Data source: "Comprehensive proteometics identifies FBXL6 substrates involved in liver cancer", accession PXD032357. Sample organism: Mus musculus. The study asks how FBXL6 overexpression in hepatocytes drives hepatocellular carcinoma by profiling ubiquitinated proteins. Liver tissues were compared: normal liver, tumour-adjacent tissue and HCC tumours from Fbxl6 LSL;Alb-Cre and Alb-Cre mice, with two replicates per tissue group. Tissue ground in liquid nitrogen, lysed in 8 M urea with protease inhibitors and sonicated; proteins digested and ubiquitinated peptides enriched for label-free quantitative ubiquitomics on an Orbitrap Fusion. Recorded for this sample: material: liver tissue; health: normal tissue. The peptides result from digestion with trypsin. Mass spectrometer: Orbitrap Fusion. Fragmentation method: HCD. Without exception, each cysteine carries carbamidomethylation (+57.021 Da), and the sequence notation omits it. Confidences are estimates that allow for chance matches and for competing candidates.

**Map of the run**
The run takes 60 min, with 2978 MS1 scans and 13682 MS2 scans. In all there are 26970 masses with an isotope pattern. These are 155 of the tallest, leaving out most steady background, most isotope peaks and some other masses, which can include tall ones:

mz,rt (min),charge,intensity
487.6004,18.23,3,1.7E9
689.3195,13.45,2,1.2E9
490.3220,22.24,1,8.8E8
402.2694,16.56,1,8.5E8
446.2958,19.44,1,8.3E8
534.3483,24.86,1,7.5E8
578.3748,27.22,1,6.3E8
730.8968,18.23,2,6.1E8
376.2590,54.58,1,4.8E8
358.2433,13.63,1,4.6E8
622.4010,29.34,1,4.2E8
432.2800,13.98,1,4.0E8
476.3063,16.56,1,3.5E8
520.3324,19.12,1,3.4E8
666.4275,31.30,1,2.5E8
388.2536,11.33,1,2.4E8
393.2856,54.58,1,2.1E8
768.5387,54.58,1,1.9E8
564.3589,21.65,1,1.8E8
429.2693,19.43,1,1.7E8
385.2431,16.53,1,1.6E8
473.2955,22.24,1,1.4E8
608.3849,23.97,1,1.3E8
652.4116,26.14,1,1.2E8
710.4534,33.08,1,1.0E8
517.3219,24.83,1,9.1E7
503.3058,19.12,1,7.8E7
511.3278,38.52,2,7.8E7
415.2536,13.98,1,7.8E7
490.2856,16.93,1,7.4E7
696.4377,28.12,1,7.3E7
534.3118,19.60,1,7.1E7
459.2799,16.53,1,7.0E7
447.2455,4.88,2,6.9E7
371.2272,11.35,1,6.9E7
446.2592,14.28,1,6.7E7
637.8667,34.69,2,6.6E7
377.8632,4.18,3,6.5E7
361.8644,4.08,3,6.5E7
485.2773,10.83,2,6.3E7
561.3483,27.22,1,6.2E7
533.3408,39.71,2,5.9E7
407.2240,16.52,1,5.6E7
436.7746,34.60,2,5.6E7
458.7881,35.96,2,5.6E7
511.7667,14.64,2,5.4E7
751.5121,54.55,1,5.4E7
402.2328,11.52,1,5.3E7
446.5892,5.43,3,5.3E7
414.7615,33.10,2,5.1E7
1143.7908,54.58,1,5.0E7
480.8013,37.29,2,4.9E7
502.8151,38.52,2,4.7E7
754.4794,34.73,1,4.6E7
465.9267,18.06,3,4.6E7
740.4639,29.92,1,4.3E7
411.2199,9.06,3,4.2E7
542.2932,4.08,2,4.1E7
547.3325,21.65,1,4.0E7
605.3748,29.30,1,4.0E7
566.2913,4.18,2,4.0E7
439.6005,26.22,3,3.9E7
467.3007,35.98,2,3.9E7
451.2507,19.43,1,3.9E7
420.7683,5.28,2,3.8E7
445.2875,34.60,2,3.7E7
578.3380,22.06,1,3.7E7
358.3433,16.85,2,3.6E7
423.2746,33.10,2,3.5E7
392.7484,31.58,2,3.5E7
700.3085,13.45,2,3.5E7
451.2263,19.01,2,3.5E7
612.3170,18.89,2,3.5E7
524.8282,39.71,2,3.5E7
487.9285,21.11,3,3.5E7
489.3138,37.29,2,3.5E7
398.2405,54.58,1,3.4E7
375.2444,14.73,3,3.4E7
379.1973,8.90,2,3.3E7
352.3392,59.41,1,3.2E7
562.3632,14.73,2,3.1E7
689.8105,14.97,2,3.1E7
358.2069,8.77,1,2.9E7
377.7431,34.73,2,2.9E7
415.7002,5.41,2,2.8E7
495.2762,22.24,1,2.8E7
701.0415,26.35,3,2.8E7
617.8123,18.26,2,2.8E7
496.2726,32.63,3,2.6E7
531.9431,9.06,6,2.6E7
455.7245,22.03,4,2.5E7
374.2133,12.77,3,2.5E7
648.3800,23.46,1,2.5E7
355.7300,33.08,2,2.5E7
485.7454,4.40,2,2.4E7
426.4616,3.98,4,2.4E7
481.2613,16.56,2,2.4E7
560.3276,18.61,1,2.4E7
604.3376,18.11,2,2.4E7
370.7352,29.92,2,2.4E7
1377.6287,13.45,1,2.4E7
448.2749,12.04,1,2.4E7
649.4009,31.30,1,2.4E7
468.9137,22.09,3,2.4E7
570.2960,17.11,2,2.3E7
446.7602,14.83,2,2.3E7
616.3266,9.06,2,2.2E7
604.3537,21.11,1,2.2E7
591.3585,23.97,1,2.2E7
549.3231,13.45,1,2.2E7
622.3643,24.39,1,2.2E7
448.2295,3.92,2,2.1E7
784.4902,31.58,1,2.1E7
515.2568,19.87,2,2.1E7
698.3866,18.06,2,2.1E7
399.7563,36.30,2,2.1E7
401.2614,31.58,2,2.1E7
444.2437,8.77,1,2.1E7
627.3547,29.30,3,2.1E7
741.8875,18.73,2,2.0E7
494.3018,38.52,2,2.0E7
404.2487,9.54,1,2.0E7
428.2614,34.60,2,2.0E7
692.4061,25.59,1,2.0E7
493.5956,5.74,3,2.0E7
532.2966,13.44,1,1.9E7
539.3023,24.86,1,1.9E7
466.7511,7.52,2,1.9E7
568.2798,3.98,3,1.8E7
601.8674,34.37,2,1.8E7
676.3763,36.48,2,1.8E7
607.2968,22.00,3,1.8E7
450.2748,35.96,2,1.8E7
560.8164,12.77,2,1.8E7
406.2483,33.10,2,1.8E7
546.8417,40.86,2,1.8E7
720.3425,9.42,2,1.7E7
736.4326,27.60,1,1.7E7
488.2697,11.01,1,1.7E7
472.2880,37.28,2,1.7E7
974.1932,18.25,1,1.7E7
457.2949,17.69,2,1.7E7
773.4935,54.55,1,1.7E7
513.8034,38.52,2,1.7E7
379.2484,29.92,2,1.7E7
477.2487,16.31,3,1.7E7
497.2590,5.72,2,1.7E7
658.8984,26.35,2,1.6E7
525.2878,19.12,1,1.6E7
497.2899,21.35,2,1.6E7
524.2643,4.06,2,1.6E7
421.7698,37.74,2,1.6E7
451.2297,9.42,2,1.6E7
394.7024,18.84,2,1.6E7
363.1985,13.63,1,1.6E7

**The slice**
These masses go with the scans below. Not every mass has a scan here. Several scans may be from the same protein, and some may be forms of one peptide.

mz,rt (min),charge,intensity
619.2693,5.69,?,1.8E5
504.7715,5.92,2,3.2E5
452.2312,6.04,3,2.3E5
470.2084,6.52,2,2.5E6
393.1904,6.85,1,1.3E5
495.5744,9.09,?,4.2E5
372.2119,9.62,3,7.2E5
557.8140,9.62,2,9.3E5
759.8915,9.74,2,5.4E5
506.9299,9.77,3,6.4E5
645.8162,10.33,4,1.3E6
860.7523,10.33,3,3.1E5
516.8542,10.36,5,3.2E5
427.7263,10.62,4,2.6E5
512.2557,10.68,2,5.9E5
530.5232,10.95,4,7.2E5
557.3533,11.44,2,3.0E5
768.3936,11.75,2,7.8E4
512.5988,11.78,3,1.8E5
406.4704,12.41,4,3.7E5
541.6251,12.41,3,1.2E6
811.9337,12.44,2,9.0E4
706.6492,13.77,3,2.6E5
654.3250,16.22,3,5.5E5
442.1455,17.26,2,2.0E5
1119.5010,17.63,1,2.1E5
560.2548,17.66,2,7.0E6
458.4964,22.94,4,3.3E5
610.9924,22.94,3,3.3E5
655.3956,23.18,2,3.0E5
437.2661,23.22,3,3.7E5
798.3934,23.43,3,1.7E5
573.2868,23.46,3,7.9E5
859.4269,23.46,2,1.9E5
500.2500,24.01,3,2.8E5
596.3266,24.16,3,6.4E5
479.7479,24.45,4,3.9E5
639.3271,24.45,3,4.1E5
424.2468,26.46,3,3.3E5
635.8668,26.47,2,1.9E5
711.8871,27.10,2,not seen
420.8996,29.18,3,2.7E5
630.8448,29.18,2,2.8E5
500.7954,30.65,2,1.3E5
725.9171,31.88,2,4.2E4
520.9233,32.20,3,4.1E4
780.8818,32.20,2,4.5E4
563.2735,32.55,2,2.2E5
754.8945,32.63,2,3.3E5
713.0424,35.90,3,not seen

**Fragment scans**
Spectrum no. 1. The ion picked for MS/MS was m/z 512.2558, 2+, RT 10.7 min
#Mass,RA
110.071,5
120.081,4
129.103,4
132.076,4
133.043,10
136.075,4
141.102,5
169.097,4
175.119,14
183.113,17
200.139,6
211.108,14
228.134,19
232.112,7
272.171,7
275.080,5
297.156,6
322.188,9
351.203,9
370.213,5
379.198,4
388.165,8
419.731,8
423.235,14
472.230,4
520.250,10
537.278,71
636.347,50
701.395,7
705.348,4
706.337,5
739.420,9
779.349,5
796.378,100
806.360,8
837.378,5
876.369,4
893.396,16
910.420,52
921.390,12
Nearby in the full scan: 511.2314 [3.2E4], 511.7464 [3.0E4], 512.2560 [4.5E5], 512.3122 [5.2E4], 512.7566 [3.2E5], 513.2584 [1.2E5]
Identified fragments: y1+ +R (175.12), y2+ +F (322.19), y3+ +T (423.24), y4+ +N (537.28), y5+ +V (636.35), y6+ +C (796.38), y7+ +N (910.42), b2+ +LN (228.13), b3+ +C (388.17), y4-NH3+ (520.25), y6-NH3+ (779.35), y7-NH3+ (893.40), b2-NH3+ (211.11), a2+ (200.14), int NC (275.08), imm. F (120.08), imm. C(cam) (133.04)
Ranking: {"LNCVNTFR": 0.99}
Source protein: Interferon-inducible GTPase 1 (Iigp1, Q9QZ85)

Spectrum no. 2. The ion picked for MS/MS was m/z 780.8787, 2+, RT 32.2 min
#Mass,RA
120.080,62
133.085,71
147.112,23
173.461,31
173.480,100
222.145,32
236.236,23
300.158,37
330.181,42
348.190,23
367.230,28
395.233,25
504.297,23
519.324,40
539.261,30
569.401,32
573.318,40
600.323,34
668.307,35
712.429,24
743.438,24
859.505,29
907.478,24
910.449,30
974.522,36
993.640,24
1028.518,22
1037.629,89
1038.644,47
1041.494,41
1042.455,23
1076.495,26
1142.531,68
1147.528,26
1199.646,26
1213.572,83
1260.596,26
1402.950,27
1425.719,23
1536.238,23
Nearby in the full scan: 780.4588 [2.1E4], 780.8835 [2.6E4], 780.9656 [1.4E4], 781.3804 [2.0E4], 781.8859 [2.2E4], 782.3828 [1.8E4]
Identified fragments: y1+ +K (147.11), y5+ (539.26), y6+ +E (668.31), y7+ +K(+114.04) (910.45), y8+ +M (1041.49), y9+ +T (1142.53), y10+ +A (1213.57), b3+ +FSL (348.19), b3-H2O+ (330.18), imm. F (120.08)
Ranking: {"FSLATMK(+114.04)EFGMGK": 0.99}
Source protein: Cytochrome P450 2B9 (Cyp2b9, P12790)

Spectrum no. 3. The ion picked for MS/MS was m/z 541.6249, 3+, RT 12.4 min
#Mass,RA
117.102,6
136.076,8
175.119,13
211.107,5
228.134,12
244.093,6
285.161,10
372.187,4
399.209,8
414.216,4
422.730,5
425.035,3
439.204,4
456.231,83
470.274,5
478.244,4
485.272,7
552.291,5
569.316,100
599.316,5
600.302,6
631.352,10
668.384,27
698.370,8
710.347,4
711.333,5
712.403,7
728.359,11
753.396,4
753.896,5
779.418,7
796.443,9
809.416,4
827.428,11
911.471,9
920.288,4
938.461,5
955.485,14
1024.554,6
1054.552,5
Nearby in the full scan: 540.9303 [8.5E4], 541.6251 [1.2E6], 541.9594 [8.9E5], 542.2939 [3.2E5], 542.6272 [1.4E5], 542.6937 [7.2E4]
Identified fragments: y1+ +R (175.12), y3+ +SH (399.21), y4+ +G (456.23), y5+ +I (569.32), y5++ (285.16), y6+ +V (668.38), y7+ +Q (796.44), y8+ +D (911.47), y9+ +I (1024.55), y11++ +K(+114.04)E (698.37), b2+ +VQ (228.13), b3+ +K(+114.04) (470.27), b4+ +E (599.32), b5+ +I (712.40), b6+ +D (827.43), b6++ (414.22), b7+ +Q (955.49), b7++ (478.24), b8+ +V (1054.55), y4-NH3+ (439.20), y5-NH3+ (552.29), y7-NH3+ (779.42), y12-H2O++ (753.40), b2-NH3+ (211.11), b6-H2O+ (809.42), b7-NH3+ (938.46), int DQ (244.09), int K(+114.04)E (372.19), int K(+114.04)EI (485.27), int K(+114.04)EID (600.30), y12-H2O++ iso1 (753.90)
Ranking: {"VQK(+114.04)EIDQVIGSHR": 0.99}
Source protein: Cytochrome P450 2B9 (Cyp2b9, P12790) (or a close relative)

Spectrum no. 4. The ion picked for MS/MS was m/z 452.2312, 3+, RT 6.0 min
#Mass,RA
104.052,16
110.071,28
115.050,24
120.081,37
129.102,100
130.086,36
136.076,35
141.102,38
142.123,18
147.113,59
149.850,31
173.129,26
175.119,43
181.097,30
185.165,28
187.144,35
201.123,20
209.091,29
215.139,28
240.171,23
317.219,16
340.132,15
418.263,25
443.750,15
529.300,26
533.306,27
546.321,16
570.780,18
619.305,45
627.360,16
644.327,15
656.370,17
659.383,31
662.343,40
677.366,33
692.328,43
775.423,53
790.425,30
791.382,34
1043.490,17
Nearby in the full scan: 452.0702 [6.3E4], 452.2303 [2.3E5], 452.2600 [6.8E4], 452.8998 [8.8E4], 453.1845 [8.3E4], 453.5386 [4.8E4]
Identified fragments: y1+ +K (147.11), y8+ (1043.49), y9++ +P (570.78), b2+ +LT (215.14), y1-H2O+ (129.10), y1-NH3+ (130.09), a2+ (187.14), imm. M (104.05), imm. H (110.07)
Ranking: {"LTPADK(+114.04)AEHMK": 0.90}
Source protein: Lipid droplet-regulating VLDL assembly factor AUP1 (Aup1, P70295)

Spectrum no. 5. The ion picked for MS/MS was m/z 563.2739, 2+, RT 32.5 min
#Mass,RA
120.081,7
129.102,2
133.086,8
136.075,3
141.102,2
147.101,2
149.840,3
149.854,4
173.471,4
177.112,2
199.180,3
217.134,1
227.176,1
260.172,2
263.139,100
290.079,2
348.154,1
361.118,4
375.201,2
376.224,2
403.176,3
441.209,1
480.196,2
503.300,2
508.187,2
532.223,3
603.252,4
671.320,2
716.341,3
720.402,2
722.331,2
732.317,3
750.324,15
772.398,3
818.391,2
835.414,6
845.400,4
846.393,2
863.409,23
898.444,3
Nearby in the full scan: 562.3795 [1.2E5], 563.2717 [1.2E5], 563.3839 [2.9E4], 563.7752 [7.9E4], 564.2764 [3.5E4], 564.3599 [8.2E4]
Identified fragments: y2+ +PF (263.14), y3+ +L (376.22), b2+ +K(+114.04)C (403.18), b3+ +E (532.22), b4+ +A (603.25), b5+ +F (750.32), b6+ +L (863.41), b5-H2O+ (732.32), b6-H2O+ (845.40), a5+ (722.33), a6+ (835.41), int CE (290.08), int EAF (348.15), int CEA (361.12), int CEAF (508.19), imm. F (120.08)
Ranking: {"K(+114.04)CEAFLPF": 0.99}
Source protein: Cytochrome P450 2B9 (Cyp2b9, P12790)

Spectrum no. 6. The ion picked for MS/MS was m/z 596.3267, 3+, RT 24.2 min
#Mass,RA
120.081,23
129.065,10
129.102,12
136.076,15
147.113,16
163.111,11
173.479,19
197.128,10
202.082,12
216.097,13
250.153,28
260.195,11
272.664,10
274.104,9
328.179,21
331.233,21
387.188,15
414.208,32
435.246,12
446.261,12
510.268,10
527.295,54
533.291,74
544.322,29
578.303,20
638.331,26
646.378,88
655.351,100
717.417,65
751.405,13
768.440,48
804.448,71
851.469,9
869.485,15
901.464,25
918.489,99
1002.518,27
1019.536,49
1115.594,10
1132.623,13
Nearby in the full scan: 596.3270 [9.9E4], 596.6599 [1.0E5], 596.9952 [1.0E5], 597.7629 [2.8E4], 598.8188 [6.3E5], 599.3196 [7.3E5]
Identified fragments: y1+ +K (147.11), y2+ +L (260.20), y3+ +A (331.23), y4+ +D (446.26), y5+ +S (533.29), y6+ +I (646.38), y7+ +A (717.42), y8+ +S (804.45), y9+ +N (918.49), y10+ +T (1019.54), y10++ (510.27), y11+ +L (1132.62), b3+ +K(+114.04)GN (414.21), b4+ +I (527.30), b5+ +Q (655.35), b5++ (328.18), b6+ +L (768.44), b7+ +T (869.49), b7++ (435.25), y1-H2O+ (129.10), y9-NH3+ (901.46), y10-NH3+ (1002.52), y11-NH3+ (1115.59), b5-NH3+ (638.33), b6-NH3+ (751.41), b7-H2O+ (851.47), int NS (202.08), int TN (216.10), int SDA (274.10), int AISD (387.19)
Ranking: {"K(+114.04)GNIQLTNSAISDALK": 0.99}
Source protein: Interferon-inducible GTPase 1 (Iigp1, Q9QZ85)

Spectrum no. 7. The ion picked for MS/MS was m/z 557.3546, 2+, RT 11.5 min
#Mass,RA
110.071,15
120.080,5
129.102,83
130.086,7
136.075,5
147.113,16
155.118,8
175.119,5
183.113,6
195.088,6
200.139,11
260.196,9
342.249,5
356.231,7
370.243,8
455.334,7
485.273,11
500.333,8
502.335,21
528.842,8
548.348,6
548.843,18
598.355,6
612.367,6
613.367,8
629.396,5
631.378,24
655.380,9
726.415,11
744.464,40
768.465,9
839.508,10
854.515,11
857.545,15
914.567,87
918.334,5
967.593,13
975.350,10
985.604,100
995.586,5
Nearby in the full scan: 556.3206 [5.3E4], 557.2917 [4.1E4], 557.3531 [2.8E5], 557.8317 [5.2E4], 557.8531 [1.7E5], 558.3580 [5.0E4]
Identified fragments: y1+ +K (147.11), y2+ +L (260.20), y3+ +K(+114.04) (502.34), y4+ +E (631.38), y5+ +L (744.46), y6+ +L (857.55), y7+ +G (914.57), y8+ +A (985.60), b2+ +KA (200.14), b4+ +GL (370.24), b6+ +LE (612.37), b7+ +K(+114.04) (854.52), b8+ +L (967.59), y1-H2O+ (129.10), y1-NH3+ (130.09), y4-H2O+ (613.37), b2-NH3+ (183.11), a4+ (342.25), precursor-H2O++ (548.35), precursor-NH3++ (548.84), int K(+114.04)L (356.23), int LEK(+114.04) (485.27), int LLEK(+114.04) (598.36)
Ranking: {"KAGLLEK(+114.04)LK": 0.99}
Source protein: Arginase-1 (Arg1, Q61176)

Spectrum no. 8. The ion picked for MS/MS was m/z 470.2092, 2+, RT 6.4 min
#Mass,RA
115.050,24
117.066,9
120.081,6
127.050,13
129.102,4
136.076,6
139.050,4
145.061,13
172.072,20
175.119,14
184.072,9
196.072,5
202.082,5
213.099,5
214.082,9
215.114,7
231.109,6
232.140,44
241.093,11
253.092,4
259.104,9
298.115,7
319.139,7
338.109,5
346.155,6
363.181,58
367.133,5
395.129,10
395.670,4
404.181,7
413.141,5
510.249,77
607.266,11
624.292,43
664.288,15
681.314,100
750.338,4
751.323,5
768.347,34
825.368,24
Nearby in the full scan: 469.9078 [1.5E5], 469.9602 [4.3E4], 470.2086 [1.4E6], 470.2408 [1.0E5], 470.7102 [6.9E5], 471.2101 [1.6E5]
Identified fragments: y1+ +R (175.12), y2+ +G (232.14), y3+ +M (363.18), y4+ +F (510.25), y5+ +N (624.29), y6+ +G (681.31), y7+ +S (768.35), y8+ +G (825.37), b2+ +GG (115.05), b3+ +G (172.07), b4+ +S (259.10), y2-NH3+ (215.11), y3-NH3+ (346.16), y5-NH3+ (607.27), y6-NH3+ (664.29), y7-H2O+ (750.34), y7-NH3+ (751.32), y8-H2O++ (404.18), b4-H2O+ (241.09), b5-H2O+ (298.12), b6-NH3+ (413.14), a4+ (231.11), int GS-CO (117.07), int GS-H2O (127.05), int GS (145.06), int GGS-H2O (184.07), int GGS (202.08), int GNF (319.14), imm. F (120.08)
Ranking: {"GGGSGNFMGR": 0.99}
Source protein: Heterogeneous nuclear ribonucleoprotein A3 (Hnrnpa3, Q8BG05)

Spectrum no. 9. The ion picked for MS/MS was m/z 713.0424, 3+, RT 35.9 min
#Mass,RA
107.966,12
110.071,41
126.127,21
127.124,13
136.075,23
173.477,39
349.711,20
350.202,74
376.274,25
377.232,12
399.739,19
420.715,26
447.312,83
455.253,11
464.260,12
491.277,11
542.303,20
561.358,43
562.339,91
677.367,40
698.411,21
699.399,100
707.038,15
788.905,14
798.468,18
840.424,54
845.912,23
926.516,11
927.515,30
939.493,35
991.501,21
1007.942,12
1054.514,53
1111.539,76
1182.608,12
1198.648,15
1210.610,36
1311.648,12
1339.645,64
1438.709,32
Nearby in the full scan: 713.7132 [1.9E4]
Identified fragments: none
Ranking: no confident match

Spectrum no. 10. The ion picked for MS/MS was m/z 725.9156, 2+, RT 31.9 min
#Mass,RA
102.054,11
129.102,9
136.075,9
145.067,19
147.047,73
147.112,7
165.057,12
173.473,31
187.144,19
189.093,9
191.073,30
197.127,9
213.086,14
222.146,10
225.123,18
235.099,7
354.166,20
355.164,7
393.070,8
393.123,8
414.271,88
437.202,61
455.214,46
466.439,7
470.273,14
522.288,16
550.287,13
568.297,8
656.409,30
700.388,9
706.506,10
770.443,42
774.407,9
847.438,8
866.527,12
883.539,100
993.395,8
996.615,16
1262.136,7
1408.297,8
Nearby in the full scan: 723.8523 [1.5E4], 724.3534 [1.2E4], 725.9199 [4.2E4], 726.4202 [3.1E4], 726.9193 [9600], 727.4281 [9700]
Identified fragments: y1+ +K (147.11), y4+ +PGL (414.27), y5+ +K(+114.04) (656.41), y7+ +LN (883.54), y8+ +I (996.62), b2+ +(-17.03)-QL (225.12), b3+ +E (354.17), b4+ +T (455.21), b5+ +I (568.30), y1-H2O+ (129.10), b4-H2O+ (437.20), b5-H2O+ (550.29), a2+ (197.13), int LNK(+114.04) (470.27), imm. E (102.05)
Ranking: {"(-17.03)-QLETILNK(+114.04)PGLK": 0.99}
Source protein: 3-alpha-hydroxysteroid dehydrogenase type 1 (Akr1c14, Q91WT7)

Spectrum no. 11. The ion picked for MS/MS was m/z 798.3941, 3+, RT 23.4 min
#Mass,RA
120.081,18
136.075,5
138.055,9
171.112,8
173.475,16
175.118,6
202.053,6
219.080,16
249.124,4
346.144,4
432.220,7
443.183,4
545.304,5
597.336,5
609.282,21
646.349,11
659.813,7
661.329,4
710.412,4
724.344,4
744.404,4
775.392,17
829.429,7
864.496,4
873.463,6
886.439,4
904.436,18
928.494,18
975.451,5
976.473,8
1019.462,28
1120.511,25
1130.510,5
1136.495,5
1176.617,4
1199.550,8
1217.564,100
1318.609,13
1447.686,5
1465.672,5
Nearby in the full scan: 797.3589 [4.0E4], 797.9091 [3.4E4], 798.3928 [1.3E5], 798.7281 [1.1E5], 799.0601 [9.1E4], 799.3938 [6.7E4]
Identified fragments: y1+ +R (175.12), y3+ +QE (432.22), y4+ +I (545.30), y5+ +T (646.35), y6+ +E (775.39), y7+ +E (904.44), y8+ +D (1019.46), y9+ +T (1120.51), y10+ +P (1217.56), y10++ (609.28), y11+ +T (1318.61), y11++ (659.81), y12+ +F (1465.67), b2+ +AM(+15.99) (219.08), b5+ +IK(+114.04)S (661.33), b7+ +PA (829.43), b8+ +V (928.49), b10+ +FT (1176.62), y7-H2O+ (886.44), y10-H2O+ (1199.55), y12-H2O+ (1447.69), y12-H2O++ (724.34), b5-CH4SO+ (597.34), b8-CH4SO+ (864.50), int AV (171.11), int FT (249.12), imm. F (120.08)
Ranking: {"AM(+15.99)IK(+114.04)SPAVFTPTDEETIQER": 0.99}
Source protein: a variant or close relative of Interferon-inducible GTPase 1 (Iigp1, Q9QZ85)

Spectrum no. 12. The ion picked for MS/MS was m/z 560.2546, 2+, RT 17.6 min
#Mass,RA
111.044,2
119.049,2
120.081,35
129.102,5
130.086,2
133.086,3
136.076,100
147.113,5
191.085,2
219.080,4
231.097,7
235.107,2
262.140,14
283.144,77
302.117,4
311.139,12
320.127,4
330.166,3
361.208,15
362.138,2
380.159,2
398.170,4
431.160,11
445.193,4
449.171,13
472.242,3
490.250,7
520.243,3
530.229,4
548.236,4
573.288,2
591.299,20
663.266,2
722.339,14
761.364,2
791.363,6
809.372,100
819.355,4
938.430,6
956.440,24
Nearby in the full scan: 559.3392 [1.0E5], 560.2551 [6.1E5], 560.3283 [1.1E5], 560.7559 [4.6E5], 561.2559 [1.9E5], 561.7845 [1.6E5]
Identified fragments: y1+ +K (147.11), y2+ +D (262.14), y3+ +V (361.21), y4+ +E (490.25), y5+ +T (591.30), y6+ +M (722.34), y7+ +S (809.37), y8+ +F (956.44), b2+ +YF (311.14), b3+ +S (398.17), y1-H2O+ (129.10), y1-NH3+ (130.09), y4-H2O+ (472.24), y5-H2O+ (573.29), y7-H2O+ (791.36), y8-H2O+ (938.43), b3-H2O+ (380.16), a2+ (283.14), int SM-CO (191.09), int SM (219.08), int TE (231.10), int FS (235.11), int SMT-H2O (302.12), int SMT (320.13), int TEV (330.17), int MTE (362.14), int TEVD (445.19), int SMTE (449.17), imm. F (120.08), imm. Y (136.08)
Ranking: {"YFSMTEVDK": 0.99}
Source protein: Arginase-1 (Arg1, Q61176)

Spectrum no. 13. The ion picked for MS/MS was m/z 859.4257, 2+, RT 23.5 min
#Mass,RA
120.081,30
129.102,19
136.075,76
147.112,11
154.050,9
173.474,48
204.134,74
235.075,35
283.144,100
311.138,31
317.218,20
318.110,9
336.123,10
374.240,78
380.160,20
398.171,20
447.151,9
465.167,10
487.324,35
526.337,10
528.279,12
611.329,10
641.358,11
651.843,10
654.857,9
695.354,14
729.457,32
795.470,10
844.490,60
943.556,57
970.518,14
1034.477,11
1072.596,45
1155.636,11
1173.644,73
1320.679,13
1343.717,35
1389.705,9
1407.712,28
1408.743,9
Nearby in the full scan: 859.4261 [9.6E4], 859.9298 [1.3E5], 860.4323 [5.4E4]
Against scan 12, this peptide measures about 598.34 Da heavier. The peaks in common include that scan's b2+, b3+ and y1+. Shifted by that mass: scan 12's y6+ to 1320.68 (y11+ here), y7+ to 1407.71 (y12+ here).
Identified fragments: y1+ +K (147.11), y2+ +G (204.13), y3+ +I (317.22), y4+ +G (374.24), y5+ +L (487.32), y6+ +K(+114.04) (729.46), y7+ +D (844.49), y8+ +V (943.56), y9+ +E (1072.60), y10+ +T (1173.64), y11+ +M(+15.99) (1320.68), y12+ +S (1407.71), b2+ +YF (311.14), b3+ +S (398.17), y1-H2O+ (129.10), y10-H2O+ (1155.64), y11-H2O++ (651.84), y12-CH4SO+ (1343.72), y12-H2O+ (1389.71), y12-H2O++ (695.35), b3-H2O+ (380.16), a2+ (283.14), int SM(+15.99) (235.08), int SM(+15.99)T-H2O (318.11), int SM(+15.99)T (336.12), int SM(+15.99)TE (465.17), int K(+114.04)LGI (526.34), int DK(+114.04)LG (528.28), imm. F (120.08), imm. Y (136.08)
Ranking: {"YFSM(+15.99)TEVDK(+114.04)LGIGK": 0.99}
Source protein: Arginase-1 (Arg1, Q61176)

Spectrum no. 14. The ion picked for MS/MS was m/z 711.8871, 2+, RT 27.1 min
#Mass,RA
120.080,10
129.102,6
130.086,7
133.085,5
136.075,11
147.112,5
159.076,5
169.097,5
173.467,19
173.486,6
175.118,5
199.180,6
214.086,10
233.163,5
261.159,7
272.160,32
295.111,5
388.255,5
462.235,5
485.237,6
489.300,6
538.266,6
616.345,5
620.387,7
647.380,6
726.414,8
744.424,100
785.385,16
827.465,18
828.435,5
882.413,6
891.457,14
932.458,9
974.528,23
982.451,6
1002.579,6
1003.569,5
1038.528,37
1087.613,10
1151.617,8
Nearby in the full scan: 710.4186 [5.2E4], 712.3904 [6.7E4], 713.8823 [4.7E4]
Identified fragments: y1+ +K (147.11), y3+ +QL (388.26), y4+ +T (489.30), y7+ +PGT (744.42), y8+ +M(+15.99) (891.46), y9+ +F (1038.53), y10+ +I (1151.62), b2+ +TG (159.08), b3+ +I (272.16), y1-H2O+ (129.10), y1-NH3+ (130.09), y7-H2O+ (726.41), y8-CH4SO+ (827.47), y9-CH4SO+ (974.53), y10-CH4SO+ (1087.61), int IF-CO (233.16), int IF (261.16), int FM(+15.99) (295.11), int PGTTQ (485.24), imm. F (120.08)
Ranking: {"TGIIFM(+15.99)PGTTQLK": 0.99}
Source protein: Acyl-coenzyme A synthetase ACSM1, mitochondrial (Acsm1, Q91VA0)

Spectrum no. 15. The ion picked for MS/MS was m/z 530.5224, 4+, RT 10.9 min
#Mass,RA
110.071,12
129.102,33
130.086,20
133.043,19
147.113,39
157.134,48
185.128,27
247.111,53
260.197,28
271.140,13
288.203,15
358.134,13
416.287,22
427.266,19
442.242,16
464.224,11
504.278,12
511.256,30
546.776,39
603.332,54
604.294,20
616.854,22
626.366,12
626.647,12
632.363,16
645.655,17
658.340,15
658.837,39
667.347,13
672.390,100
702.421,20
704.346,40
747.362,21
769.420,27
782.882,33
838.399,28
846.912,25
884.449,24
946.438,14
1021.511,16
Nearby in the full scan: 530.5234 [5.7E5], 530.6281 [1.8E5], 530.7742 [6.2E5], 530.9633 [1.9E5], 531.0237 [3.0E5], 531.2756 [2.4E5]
Identified fragments: y1+ +K (147.11), y2+ +I (260.20), y4+ +GV (416.29), y6+ +TD (632.36), y7+ +H (769.42), y8+ +D (884.45), y9+ +H (1021.51), y9++ (511.26), y10++ +A (546.78), y12++ +QL (667.35), y13++ +C (747.36), y14++ +A (782.88), y15++ +Q (846.91), y16+++ +K(+114.04) (645.66), b2+ +LA (185.13), b3+ +K(+114.04) (427.27), b5+ +QA (626.37), y1-H2O+ (129.10), y1-NH3+ (130.09), y12-H2O++ (658.34), y12-NH3++ (658.84), y15-NH3++ (838.40), a2+ (157.13), int AK(+114.04)Q (442.24), imm. H (110.07), imm. C(cam) (133.04)
Ranking: {"LAK(+114.04)QACQLAHDHTDGVIK": 0.99}
Source protein: Cytochrome P450 4A10 (Cyp4a10, O88833)

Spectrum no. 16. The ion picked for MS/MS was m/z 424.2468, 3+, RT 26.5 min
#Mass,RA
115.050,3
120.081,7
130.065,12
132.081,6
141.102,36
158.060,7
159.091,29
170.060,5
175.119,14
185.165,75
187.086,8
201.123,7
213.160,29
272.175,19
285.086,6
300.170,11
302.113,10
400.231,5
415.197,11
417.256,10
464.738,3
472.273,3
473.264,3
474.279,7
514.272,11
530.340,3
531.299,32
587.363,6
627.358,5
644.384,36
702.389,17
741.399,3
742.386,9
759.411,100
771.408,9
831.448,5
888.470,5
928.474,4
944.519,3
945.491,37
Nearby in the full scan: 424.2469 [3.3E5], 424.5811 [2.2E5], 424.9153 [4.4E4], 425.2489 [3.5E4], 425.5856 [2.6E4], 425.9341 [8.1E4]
Identified fragments: y1+ +R (175.12), y2+ +K(+114.04) (417.26), y3+ +N (531.30), y4+ +I (644.38), y5+ +D (759.41), y6+ +W (945.49), b2+ +LV (213.16), y2-NH3+ (400.23), y3-NH3+ (514.27), y5-H2O+ (741.40), y5-NH3+ (742.39), y6-NH3++ (464.74), a2+ (185.17), int LW-CO (272.18), int LW (300.17), int WD (302.11), int LWD (415.20), imm. W (159.09)
Ranking: {"LVLWDINK(+114.04)R": 0.99}
Source protein: 17-beta-hydroxysteroid dehydrogenase 13 (Hsd17b13, Q8VCR2)

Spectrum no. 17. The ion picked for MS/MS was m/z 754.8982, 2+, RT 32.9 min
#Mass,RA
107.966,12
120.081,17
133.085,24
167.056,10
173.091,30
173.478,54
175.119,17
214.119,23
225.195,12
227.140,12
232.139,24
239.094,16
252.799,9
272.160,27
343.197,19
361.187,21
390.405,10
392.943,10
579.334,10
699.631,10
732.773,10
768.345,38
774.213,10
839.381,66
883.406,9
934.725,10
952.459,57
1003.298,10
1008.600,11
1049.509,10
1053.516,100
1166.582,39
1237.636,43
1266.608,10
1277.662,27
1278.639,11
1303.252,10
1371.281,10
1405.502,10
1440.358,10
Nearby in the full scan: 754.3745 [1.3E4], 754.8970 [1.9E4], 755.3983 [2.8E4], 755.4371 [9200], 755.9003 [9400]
Identified fragments: y1+ +R (175.12), y6+ (768.35), y7+ +A (839.38), y8+ +L (952.46), y9+ +T (1053.52), y11+ +AL (1237.64), b2+ +TA (173.09), b3+ +V (272.16), b4+ +A (343.20), imm. F (120.08)
Ranking: {"TAVALTLACFGTQR": 0.99}
Source protein: Arginase-1 (Arg1, Q61176)

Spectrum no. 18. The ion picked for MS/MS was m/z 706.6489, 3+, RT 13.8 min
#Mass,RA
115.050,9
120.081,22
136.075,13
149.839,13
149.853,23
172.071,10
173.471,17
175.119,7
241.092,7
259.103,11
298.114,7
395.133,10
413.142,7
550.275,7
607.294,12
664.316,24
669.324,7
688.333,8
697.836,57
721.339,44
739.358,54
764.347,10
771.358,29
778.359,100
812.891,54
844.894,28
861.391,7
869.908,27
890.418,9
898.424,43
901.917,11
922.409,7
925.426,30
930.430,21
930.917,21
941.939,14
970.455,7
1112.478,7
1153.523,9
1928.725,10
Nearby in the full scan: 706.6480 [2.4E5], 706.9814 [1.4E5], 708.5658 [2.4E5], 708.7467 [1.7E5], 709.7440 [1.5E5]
Compared with scan 8, the neutral mass is about 1178.52 Da heavier. Recurring here: that scan's b2+, b3+, b4+ and y1+.
Identified fragments: y1+ +R (175.12), y5+ (550.28), y6+ +G (607.29), y7+ +G (664.32), y8+ +G (721.34), y9+ +G (778.36), y10+ +F (925.43), y13+ +GGN (1153.52), y14++ +R(+28.03) (669.32), y15++ +G (697.84), y16++ +M(+15.99) (771.36), y17++ +F (844.89), y18++ +N (901.92), y19++ +G (930.43), b2+ +GG (115.05), b3+ +G (172.07), b4+ +S (259.10), y16-CH4SO++ (739.36), y17-CH4SO++ (812.89), y18-CH4SO++ (869.91), y19-CH4SO++ (898.42), b4-H2O+ (241.09), b5-H2O+ (298.11), b6-NH3+ (413.14), imm. F (120.08)
Ranking: {"GGGSGNFM(+15.99)GR(+28.03)GGNFGGGGGNFGR": 0.85}
Source protein: Heterogeneous nuclear ribonucleoprotein A3 (Hnrnpa3, Q8BG05)

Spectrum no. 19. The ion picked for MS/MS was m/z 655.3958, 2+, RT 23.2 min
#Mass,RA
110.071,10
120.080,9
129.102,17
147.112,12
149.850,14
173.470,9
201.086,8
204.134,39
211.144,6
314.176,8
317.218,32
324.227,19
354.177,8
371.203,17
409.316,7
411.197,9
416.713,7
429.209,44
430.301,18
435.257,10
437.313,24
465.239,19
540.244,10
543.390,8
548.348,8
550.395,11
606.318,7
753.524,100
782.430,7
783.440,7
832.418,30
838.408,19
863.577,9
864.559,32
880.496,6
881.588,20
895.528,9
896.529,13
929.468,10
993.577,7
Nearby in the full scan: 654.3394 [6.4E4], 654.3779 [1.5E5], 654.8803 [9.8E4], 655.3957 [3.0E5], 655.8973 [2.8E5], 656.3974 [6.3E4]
Identified fragments: y1+ +K (147.11), y2+ +G (204.13), y3+ +I (317.22), y4+ +I (430.30), y5+ +L (543.39), y7+ +PL (753.52), y8+ +Q (881.59), b3+ +DAK(+114.04) (429.21), b7+ (880.50), b8+ +I (993.58), y1-H2O+ (129.10), y8-NH3+ (864.56), b3-H2O+ (411.20), b4-NH3+ (540.24), int PL (211.14), int PLL (324.23), int K(+114.04)Q (371.20), int PLLI (437.31), int PLLII (550.40)
Ranking: {"DAK(+114.04)QPLLIIGK": 0.99}
Source protein: 2-hydroxyacyl-CoA lyase 1 (Hacl1, Q9QXE0)

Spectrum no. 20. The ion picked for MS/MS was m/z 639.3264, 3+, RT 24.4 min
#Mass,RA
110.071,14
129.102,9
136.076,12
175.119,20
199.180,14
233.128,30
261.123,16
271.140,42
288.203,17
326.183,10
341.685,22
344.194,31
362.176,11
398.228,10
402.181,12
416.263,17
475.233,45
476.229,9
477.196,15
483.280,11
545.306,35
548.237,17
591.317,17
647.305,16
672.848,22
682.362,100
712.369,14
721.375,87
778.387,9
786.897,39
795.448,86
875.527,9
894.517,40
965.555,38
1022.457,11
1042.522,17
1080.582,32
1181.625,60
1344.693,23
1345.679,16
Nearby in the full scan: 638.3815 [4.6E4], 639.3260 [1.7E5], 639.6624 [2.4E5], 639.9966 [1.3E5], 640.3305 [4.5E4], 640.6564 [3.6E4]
Identified fragments: y1+ +R (175.12), y3+ +IQ (416.26), y4+ +E (545.31), y5+ +H (682.36), y5++ (341.69), y6+ +I (795.45), y6++ (398.23), y7+ +V (894.52), y8+ +A (965.56), y8++ (483.28), y9+ +D (1080.58), y10+ +T (1181.63), y10++ (591.32), y11+ +Y (1344.69), y11++ (672.85), y12++ +P (721.38), y13++ +M (786.90), b2+ +TK(+114.04) (344.19), b3+ +M (475.23), b8+ (1022.46), y12-H2O++ (712.37), y13-NH3++ (778.39), b2-H2O+ (326.18), int PY-CO (233.13), int PY (261.12), int PYTD (477.20), int PYTDA (548.24), int PYTDAV (647.31), imm. H (110.07), imm. Y (136.08)
Ranking: {"TK(+114.04)MPYTDAVIHEIQR": 0.99}
Source protein: Cytochrome P450 2B9 (Cyp2b9, P12790) (or a close relative)

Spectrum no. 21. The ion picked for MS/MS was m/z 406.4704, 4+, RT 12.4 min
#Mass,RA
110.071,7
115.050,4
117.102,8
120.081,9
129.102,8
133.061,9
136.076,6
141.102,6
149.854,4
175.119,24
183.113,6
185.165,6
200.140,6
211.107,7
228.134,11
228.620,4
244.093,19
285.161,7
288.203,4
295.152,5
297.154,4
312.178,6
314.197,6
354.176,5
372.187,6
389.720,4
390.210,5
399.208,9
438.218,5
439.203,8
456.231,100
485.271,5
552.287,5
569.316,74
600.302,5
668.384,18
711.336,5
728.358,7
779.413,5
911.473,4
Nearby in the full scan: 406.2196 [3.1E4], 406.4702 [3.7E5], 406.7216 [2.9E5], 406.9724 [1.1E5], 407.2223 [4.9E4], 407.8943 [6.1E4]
Same neutral mass as scan 3, in a different charge state and at about the same time. Recurring here: that scan's b2+, y1+, y3+, y4+, y5+, y5++, y6+ and y8+.
Identified fragments: y1+ +R (175.12), y2+ +H (312.18), y3+ +S (399.21), y4+ +G (456.23), y4++ (228.62), y5+ +I (569.32), y5++ (285.16), y6+ +V (668.38), y8+ +DQ (911.47), b2+ +VQ (228.13), y2-NH3+ (295.15), y4-H2O+ (438.22), y4-NH3+ (439.20), y5-NH3+ (552.29), y7-NH3+ (779.41), y7-H2O++ (389.72), y7-NH3++ (390.21), b2-NH3+ (211.11), a2+ (200.14), int DQ (244.09), int K(+114.04)E-H2O (354.18), int K(+114.04)E (372.19), int K(+114.04)EI (485.27), int K(+114.04)EID (600.30), imm. H (110.07)
Ranking: {"VQK(+114.04)EIDQVIGSHR": 0.99}
Source protein: Cytochrome P450 2B9 (Cyp2b9, P12790) (or a close relative)

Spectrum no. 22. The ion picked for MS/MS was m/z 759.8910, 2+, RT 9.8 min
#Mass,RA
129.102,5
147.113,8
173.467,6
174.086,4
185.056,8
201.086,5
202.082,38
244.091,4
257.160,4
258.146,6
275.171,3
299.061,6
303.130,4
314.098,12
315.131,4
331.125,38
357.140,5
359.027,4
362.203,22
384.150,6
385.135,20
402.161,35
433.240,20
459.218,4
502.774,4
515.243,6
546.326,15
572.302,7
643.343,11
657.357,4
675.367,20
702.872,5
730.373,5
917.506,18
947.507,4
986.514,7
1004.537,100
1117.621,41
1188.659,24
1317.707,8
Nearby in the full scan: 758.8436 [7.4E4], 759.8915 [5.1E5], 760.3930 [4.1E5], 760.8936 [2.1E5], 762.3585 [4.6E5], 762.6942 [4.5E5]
Identified fragments: y1+ +K (147.11), y2+ +Q (275.17), y3+ +S (362.20), y4+ +A (433.24), y5+ +L (546.33), y6+ +E (675.37), y7+ +K(+114.04) (917.51), y8+ +S (1004.54), y8++ (502.77), y9+ +I (1117.62), y10+ +A (1188.66), y11+ +E (1317.71), b2+ +SN (202.08), b3+ +E (331.13), b4+ +A (402.16), b5+ +I (515.24), y1-H2O+ (129.10), y2-H2O+ (257.16), y2-NH3+ (258.15), y6-H2O+ (657.36), b2-NH3+ (185.06), b3-NH3+ (314.10), b4-H2O+ (384.15), b4-NH3+ (385.14), a2+ (174.09), a3+ (303.13), int EA (201.09), int NE (244.09), int NEA (315.13), int SK(+114.04)E (459.22), int ISK(+114.04)E (572.30)
Ranking: {"SNEAISK(+114.04)ELASQK": 0.99}
Source protein: 2-hydroxyacyl-CoA lyase 1 (Hacl1, Q9QXE0)

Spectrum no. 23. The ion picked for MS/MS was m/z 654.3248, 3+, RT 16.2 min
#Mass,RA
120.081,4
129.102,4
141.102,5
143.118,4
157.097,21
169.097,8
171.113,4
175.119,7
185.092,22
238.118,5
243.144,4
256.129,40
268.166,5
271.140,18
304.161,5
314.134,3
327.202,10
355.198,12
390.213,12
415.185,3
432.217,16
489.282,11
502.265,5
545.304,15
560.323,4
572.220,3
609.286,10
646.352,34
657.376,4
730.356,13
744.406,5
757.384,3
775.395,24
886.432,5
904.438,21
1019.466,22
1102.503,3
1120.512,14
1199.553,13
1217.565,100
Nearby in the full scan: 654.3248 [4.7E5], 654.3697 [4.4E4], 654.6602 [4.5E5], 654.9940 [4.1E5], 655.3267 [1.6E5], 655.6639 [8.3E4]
Identified fragments: y1+ +R (175.12), y2+ +E (304.16), y3+ +Q (432.22), y4+ +I (545.30), y5+ +T (646.35), y6+ +E (775.40), y7+ +E (904.44), y8+ +D (1019.47), y9+ +T (1120.51), y10+ +P (1217.57), y10++ (609.29), y11++ +K(+114.04) (730.36), b2+ +SP (185.09), b3+ +A (256.13), b4+ +V (355.20), b5+ +F (502.27), b6+ +K(+114.04) (744.41), y6-H2O+ (757.38), y7-H2O+ (886.43), y9-H2O+ (1102.50), y10-H2O+ (1199.55), b3-H2O+ (238.12), a2+ (157.10), a4+ (327.20), int PA-CO (141.10), int AV-CO (143.12), int PA (169.10), int AV (171.11), int PAV (268.17), int PTD (314.13), int FK(+114.04) (390.21), int VFK(+114.04) (489.28), int AVFK(+114.04) (560.32), int PTDEE (572.22), int PAVFK(+114.04) (657.38), imm. F (120.08)
Ranking: {"SPAVFK(+114.04)PTDEETIQER": 0.99}
Source protein: Interferon-inducible GTPase 1 (Iigp1, Q9QZ85)

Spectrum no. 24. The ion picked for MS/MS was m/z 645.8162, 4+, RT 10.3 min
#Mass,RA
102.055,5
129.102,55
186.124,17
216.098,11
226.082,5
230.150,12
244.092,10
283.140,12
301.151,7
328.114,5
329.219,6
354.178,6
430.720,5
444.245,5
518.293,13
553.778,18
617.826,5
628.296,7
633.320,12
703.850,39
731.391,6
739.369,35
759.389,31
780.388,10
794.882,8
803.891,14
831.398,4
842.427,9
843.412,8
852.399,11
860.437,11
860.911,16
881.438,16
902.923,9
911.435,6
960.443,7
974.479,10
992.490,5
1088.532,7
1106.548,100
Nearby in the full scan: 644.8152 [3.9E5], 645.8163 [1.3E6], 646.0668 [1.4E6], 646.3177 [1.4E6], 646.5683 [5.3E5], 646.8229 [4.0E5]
Identified fragments: y3+ +K(+114.04)EK (518.29), y4+ +D (633.32), y5+ +F (780.39), y6+ +T (881.44), y8+ +PQ (1106.55), y8++ (553.78), y9++ +K (617.83), y11++ +DG (703.85), y12++ +A (739.37), y13++ +E (803.89), y14++ +N (860.91), y15++ +T (911.44), b2+ +TK (230.15), b3+ +V (329.22), b4+ +D (444.25), b7+ +SDI (759.39), b8+ +T (860.44), b8++ (430.72), b9+ +N (974.48), y1-H2O+ (129.10), y8-H2O+ (1088.53), y13-H2O++ (794.88), y14-NH3++ (852.40), y15-NH3++ (902.92), b6-H2O+ (628.30), b8-H2O+ (842.43), b8-NH3+ (843.41), a7+ (731.39), int GK (186.12), int TN (216.10), int NE-H2O (226.08), int NE (244.09), int DGK (301.15), int PQTFDK(+114.04) (831.40), imm. E (102.06)
Ranking: {"TKVDSDITNEADGKPQTFDK(+114.04)EK": 0.99}
Source protein: Interferon-inducible GTPase 1 (Iigp1, Q9QZ85)

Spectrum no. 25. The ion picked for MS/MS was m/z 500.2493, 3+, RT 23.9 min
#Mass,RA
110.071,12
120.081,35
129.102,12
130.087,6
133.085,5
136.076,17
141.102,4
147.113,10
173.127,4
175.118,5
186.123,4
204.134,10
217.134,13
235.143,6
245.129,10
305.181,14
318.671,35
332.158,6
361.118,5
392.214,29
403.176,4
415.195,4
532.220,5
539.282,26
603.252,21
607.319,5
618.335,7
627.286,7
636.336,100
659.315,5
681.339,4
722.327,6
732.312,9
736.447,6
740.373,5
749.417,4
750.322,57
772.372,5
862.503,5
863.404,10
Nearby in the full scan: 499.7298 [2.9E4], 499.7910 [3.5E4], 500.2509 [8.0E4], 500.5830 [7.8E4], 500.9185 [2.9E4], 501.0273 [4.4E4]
Relative to scan 5, the neutral mass is about 373.19 Da heavier. Recurring here: scan 5's b2+, b3+, b4+, b5+ and b6+. Shifted by that mass: that scan's y2+ to 636.34 (y6+ here), y3+ to 749.42 (y7+ here).
Identified fragments: y1+ +K (147.11), y2+ +G (204.13), y3+ +T (305.18), y4+ +S (392.21), y5+ +F (539.28), y6+ +P (636.34), y6++ (318.67), y7+ +L (749.42), b2+ +K(+114.04)C (403.18), b3+ +E (532.22), b4+ +A (603.25), b5+ +F (750.32), b6+ +L (863.40), y1-H2O+ (129.10), y1-NH3+ (130.09), y2-H2O+ (186.12), b5-H2O+ (732.31), a5+ (722.33), int PF-CO (217.13), int PF (245.13), int PFS (332.16), int CEA (361.12), imm. F (120.08)
Ranking: {"K(+114.04)CEAFLPFSTGK": 0.99}
Source protein: Cytochrome P450 2B9 (Cyp2b9, P12790)

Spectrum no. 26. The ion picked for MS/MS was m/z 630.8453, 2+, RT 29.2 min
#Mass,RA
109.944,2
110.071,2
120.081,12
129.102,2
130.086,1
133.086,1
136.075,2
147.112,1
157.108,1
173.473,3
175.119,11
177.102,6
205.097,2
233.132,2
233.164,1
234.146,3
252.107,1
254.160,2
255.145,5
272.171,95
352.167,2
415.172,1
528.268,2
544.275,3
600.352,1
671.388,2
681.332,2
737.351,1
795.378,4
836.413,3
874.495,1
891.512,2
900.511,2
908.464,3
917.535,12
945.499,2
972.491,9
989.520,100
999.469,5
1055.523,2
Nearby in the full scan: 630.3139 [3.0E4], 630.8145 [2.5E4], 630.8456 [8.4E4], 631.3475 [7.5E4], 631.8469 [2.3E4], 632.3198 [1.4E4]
Identified fragments: y1+ +R (175.12), y2+ +P (272.17), b7+ (874.50), b8+ +D (989.52), y1-H2O+ (157.11), y2-H2O+ (254.16), y2-NH3+ (255.15), y9-NH3++ (544.28), b5-NH3+ (600.35), b6-NH3+ (671.39), b8-NH3+ (972.49), imm. F (120.08)
Ranking: {"RFTLVAWDPR": 0.90}
Source protein: Serine hydrolase BPHL (Bphl, Q8R164)
Probably co-isolated: GFFLNHYFSK (2+, m/z 630.31): y1+ (147.11), b2+ (205.10), y2+ (234.15), b3+ (352.17), y5+ (681.33), y6+ (795.38), y7+ (908.46)

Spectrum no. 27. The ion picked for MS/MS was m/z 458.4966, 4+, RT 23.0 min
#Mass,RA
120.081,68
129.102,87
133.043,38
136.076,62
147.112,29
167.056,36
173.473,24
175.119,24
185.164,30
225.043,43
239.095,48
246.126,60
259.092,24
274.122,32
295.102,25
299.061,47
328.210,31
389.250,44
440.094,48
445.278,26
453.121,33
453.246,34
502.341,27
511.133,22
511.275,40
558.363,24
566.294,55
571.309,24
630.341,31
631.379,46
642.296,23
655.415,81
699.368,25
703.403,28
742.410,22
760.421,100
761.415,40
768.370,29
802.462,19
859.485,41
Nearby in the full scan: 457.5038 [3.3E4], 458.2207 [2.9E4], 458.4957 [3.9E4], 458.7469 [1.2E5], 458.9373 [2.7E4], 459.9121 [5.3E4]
Identified fragments: y1+ +K (147.11), y2+ +K(+114.04) (389.25), y3+ +L (502.34), y4+ +E (631.38), y5+ +E (760.42), y6+ +V (859.49), b5+ (571.31), b6+ +Q (699.37), y1-H2O+ (129.10), y5-H2O+ (742.41), imm. C(cam) (133.04)
Ranking: {"IKEEAQCLVEELK(+114.04)K": 0.99}
Source protein: Cytochrome P450 2B9 (Cyp2b9, P12790) (or a close relative)

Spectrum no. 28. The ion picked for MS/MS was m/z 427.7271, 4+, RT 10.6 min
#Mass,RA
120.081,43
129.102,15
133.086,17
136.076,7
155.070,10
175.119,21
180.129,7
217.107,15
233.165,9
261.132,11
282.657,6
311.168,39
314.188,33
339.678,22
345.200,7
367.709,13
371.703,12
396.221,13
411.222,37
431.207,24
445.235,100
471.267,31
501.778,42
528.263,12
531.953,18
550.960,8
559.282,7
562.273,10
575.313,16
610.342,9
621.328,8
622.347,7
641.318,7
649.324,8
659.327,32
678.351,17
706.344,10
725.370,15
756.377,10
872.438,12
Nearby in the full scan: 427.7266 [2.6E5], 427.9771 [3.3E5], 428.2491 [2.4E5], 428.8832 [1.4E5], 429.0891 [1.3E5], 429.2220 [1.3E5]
Identified fragments: y1+ +R (175.12), y4+ +PAQ (471.27), y5++ +R (314.19), y6++ +D (371.70), y7++ +F (445.24), y8++ +I (501.78), y9++ +F (575.31), b3+ +RK(+114.04)C (559.28), b4+ +F (706.34), y5-NH3+ (610.34), y6-NH3+ (725.37), y7-NH3+ (872.44), b9-NH3++ (659.33), a4+ (678.35), imm. F (120.08)
Ranking: {"RK(+114.04)CFIFDRPAQR": 0.99}
Source protein: Guanylate-binding protein 2 (Gbp2, Q9Z0E6)

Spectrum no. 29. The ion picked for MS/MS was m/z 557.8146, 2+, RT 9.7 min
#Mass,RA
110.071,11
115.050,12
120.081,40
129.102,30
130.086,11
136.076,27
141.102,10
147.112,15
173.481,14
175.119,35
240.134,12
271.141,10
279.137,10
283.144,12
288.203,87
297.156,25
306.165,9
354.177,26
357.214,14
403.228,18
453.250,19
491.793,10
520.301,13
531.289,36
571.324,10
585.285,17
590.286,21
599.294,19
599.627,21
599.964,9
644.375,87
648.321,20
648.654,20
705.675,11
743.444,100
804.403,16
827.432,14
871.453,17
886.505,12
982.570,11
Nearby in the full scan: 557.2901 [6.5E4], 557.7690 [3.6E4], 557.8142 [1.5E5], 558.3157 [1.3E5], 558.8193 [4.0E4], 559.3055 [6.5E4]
Identified fragments: y1+ +R (175.12), y2+ +I (288.20), y3+ +D (403.23), y4+ +Q (531.29), y5+ +L (644.38), y6+ +V (743.44), b6+ (827.43), b2-H2O+ (354.18), b3-H2O+ (453.25)
Ranking: {"EK(+114.04)VLQDIR": 0.99}
Source protein: Interferon-inducible GTPase 1 (Iigp1, Q9QZ85)

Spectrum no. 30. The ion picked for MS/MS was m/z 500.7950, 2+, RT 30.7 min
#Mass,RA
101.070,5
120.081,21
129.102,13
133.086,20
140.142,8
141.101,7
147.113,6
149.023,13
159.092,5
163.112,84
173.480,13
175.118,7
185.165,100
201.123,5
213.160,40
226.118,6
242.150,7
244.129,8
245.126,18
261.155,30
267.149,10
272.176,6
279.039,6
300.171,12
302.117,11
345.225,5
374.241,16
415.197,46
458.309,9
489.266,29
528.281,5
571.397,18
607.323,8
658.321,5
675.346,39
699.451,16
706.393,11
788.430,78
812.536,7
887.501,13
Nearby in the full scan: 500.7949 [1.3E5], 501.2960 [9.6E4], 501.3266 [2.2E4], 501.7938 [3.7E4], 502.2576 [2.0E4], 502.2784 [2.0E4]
Relative to scan 16, the neutral mass is about 270.14 Da lighter. Shared peaks include that scan's b2+. Shifted by that mass: scan 16's y2+ to 147.11 (y1+ here), y3+ to 261.16 (y2+ here), y4+ to 374.24 (y3+ here), y5+ to 489.27 (y4+ here), y6+ to 675.35 (y5+ here).
Identified fragments: y1+ +K (147.11), y2+ +N (261.16), y3+ +I (374.24), y4+ +D (489.27), y5+ +W (675.35), y6+ +L (788.43), y7+ +V (887.50), b2+ +LV (213.16), y1-H2O+ (129.10), y2-NH3+ (244.13), y5-NH3+ (658.32), a2+ (185.17), int LW-CO (272.18), int LW (300.17), int LWD (415.20), int LWDI (528.28), imm. W (159.09)
Ranking: {"LVLWDINK": 0.99}
Source protein: 17-beta-hydroxysteroid dehydrogenase 13 (Hsd17b13, Q8VCR2) (or a close relative)

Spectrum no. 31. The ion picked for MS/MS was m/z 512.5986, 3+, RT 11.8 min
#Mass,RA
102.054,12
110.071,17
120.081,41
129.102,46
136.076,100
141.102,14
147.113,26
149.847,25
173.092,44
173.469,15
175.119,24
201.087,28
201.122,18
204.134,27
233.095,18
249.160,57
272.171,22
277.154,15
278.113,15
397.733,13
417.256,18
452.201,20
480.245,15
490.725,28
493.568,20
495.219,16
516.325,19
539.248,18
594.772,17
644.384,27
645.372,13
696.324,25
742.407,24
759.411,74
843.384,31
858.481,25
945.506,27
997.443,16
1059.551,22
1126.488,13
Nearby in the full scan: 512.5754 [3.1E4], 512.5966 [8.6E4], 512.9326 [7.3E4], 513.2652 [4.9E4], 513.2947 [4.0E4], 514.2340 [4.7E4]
Identified fragments: y1+ +R (175.12), y2+ +K(+114.04) (417.26), y3+ +V (516.33), y4+ +Q (644.38), y5+ +D (759.41), y6+ +V (858.48), y7+ +S (945.51), y8+ +N (1059.55), b2+ +AE (201.09), a2+ (173.09), imm. E (102.05), imm. Y (136.08)
Ranking: {"AEIYNSVDQVK(+114.04)R": 0.99}
Source protein: 17-beta-hydroxysteroid dehydrogenase 13 (Hsd17b13, Q8VCR2)

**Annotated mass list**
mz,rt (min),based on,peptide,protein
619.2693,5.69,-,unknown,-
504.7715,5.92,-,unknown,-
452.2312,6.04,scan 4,LTPADK(+114.04)AEHMK,Aup1
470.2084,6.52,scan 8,GGGSGNFMGR,Hnrnpa3
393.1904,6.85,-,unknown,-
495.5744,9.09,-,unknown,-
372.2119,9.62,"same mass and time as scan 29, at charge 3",EK(+114.04)VLQDIR,Iigp1
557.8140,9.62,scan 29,EK(+114.04)VLQDIR,Iigp1
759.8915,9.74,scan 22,SNEAISK(+114.04)ELASQK,Hacl1
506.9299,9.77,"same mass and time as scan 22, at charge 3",SNEAISK(+114.04)ELASQK,Hacl1
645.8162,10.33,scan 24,TKVDSDITNEADGKPQTFDK(+114.04)EK,Iigp1
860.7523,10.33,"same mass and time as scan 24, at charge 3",TKVDSDITNEADGKPQTFDK(+114.04)EK,Iigp1
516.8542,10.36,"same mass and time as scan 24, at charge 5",TKVDSDITNEADGKPQTFDK(+114.04)EK,Iigp1
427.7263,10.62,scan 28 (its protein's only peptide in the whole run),RK(+114.04)CFIFDRPAQR,Gbp2 (rests on one peptide)
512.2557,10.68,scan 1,LNCVNTFR,Iigp1
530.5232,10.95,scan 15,LAK(+114.04)QACQLAHDHTDGVIK,Cyp4a10
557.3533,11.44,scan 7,KAGLLEK(+114.04)LK,Arg1
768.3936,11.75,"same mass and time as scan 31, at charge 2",AEIYNSVDQVK(+114.04)R,Hsd17b13
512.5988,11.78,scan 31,AEIYNSVDQVK(+114.04)R,Hsd17b13
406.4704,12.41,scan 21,VQK(+114.04)EIDQVIGSHR,Cyp2b9 (or a close relative)
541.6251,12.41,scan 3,VQK(+114.04)EIDQVIGSHR,Cyp2b9 (or a close relative)
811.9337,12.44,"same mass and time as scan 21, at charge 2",VQK(+114.04)EIDQVIGSHR,Cyp2b9 (or a close relative)
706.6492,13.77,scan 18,GGGSGNFM(+15.99)GR(+28.03)GGNFGGGGGNFGR,Hnrnpa3
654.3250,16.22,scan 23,SPAVFK(+114.04)PTDEETIQER,Iigp1
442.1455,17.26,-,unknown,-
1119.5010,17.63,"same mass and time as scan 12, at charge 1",YFSMTEVDK,Arg1
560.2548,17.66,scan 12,YFSMTEVDK,Arg1
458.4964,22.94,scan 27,IKEEAQCLVEELK(+114.04)K,Cyp2b9 (or a close relative)
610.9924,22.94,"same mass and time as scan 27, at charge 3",IKEEAQCLVEELK(+114.04)K,Cyp2b9 (or a close relative)
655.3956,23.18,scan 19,DAK(+114.04)QPLLIIGK,Hacl1
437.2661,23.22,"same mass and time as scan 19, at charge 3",DAK(+114.04)QPLLIIGK,Hacl1
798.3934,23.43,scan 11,AM(+15.99)IK(+114.04)SPAVFTPTDEETIQER,a variant or close relative of Iigp1
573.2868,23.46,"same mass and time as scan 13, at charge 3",YFSM(+15.99)TEVDK(+114.04)LGIGK,Arg1
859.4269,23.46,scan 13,YFSM(+15.99)TEVDK(+114.04)LGIGK,Arg1
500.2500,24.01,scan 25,K(+114.04)CEAFLPFSTGK,Cyp2b9
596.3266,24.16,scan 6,K(+114.04)GNIQLTNSAISDALK,Iigp1
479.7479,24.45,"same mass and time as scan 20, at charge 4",TK(+114.04)MPYTDAVIHEIQR,Cyp2b9 (or a close relative)
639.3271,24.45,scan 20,TK(+114.04)MPYTDAVIHEIQR,Cyp2b9 (or a close relative)
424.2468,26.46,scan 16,LVLWDINK(+114.04)R,Hsd17b13
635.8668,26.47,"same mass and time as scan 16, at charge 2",LVLWDINK(+114.04)R,Hsd17b13
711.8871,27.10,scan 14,TGIIFM(+15.99)PGTTQLK,Acsm1
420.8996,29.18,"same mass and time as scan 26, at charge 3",RFTLVAWDPR,Bphl
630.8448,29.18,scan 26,RFTLVAWDPR,Bphl
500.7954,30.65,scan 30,LVLWDINK,Hsd17b13 (or a close relative)
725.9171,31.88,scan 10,(-17.03)-QLETILNK(+114.04)PGLK,Akr1c14
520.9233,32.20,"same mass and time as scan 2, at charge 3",FSLATMK(+114.04)EFGMGK,Cyp2b9
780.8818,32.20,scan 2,FSLATMK(+114.04)EFGMGK,Cyp2b9
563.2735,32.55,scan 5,K(+114.04)CEAFLPF,Cyp2b9
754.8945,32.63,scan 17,TAVALTLACFGTQR,Arg1
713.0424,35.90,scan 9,unknown,-

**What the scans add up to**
- Scans 1, 6, 11, 23, 24 and 29: 6 peptides of Interferon-inducible GTPase 1 (Iigp1, Q9QZ85) or of its close relatives.
- Scans 2, 3, 5, 20, 21, 25 and 27: 6 peptides of Cytochrome P450 2B9 (Cyp2b9, P12790). These scans cover residues 127-139, 146-159, 324-336, 344-358 and 422-433 of its 491 residues. 3 of the peptides could also come from a close relative.
- Scans 7, 12, 13 and 17: 4 peptides of Arginase-1 (Arg1, Q61176). These scans cover residues 33-41, 197-210 and 295-308 of its 323 residues.
- Scans 8 and 18: 2 peptides of Heterogeneous nuclear ribonucleoprotein A3 (Hnrnpa3, Q8BG05). These scans cover residues 217-239 of its 379 residues.
- Scans 16, 30 and 31: 3 peptides of 17-beta-hydroxysteroid dehydrogenase 13 (Hsd17b13, Q8VCR2). These scans cover residues 63-71 and 98-109 of its 304 residues. 1 of the peptides could also come from a close relative.
- Scans 19 and 22: 2 peptides of 2-hydroxyacyl-CoA lyase 1 (Hacl1, Q9QXE0). These scans cover residues 215-225 and 362-374 of its 581 residues.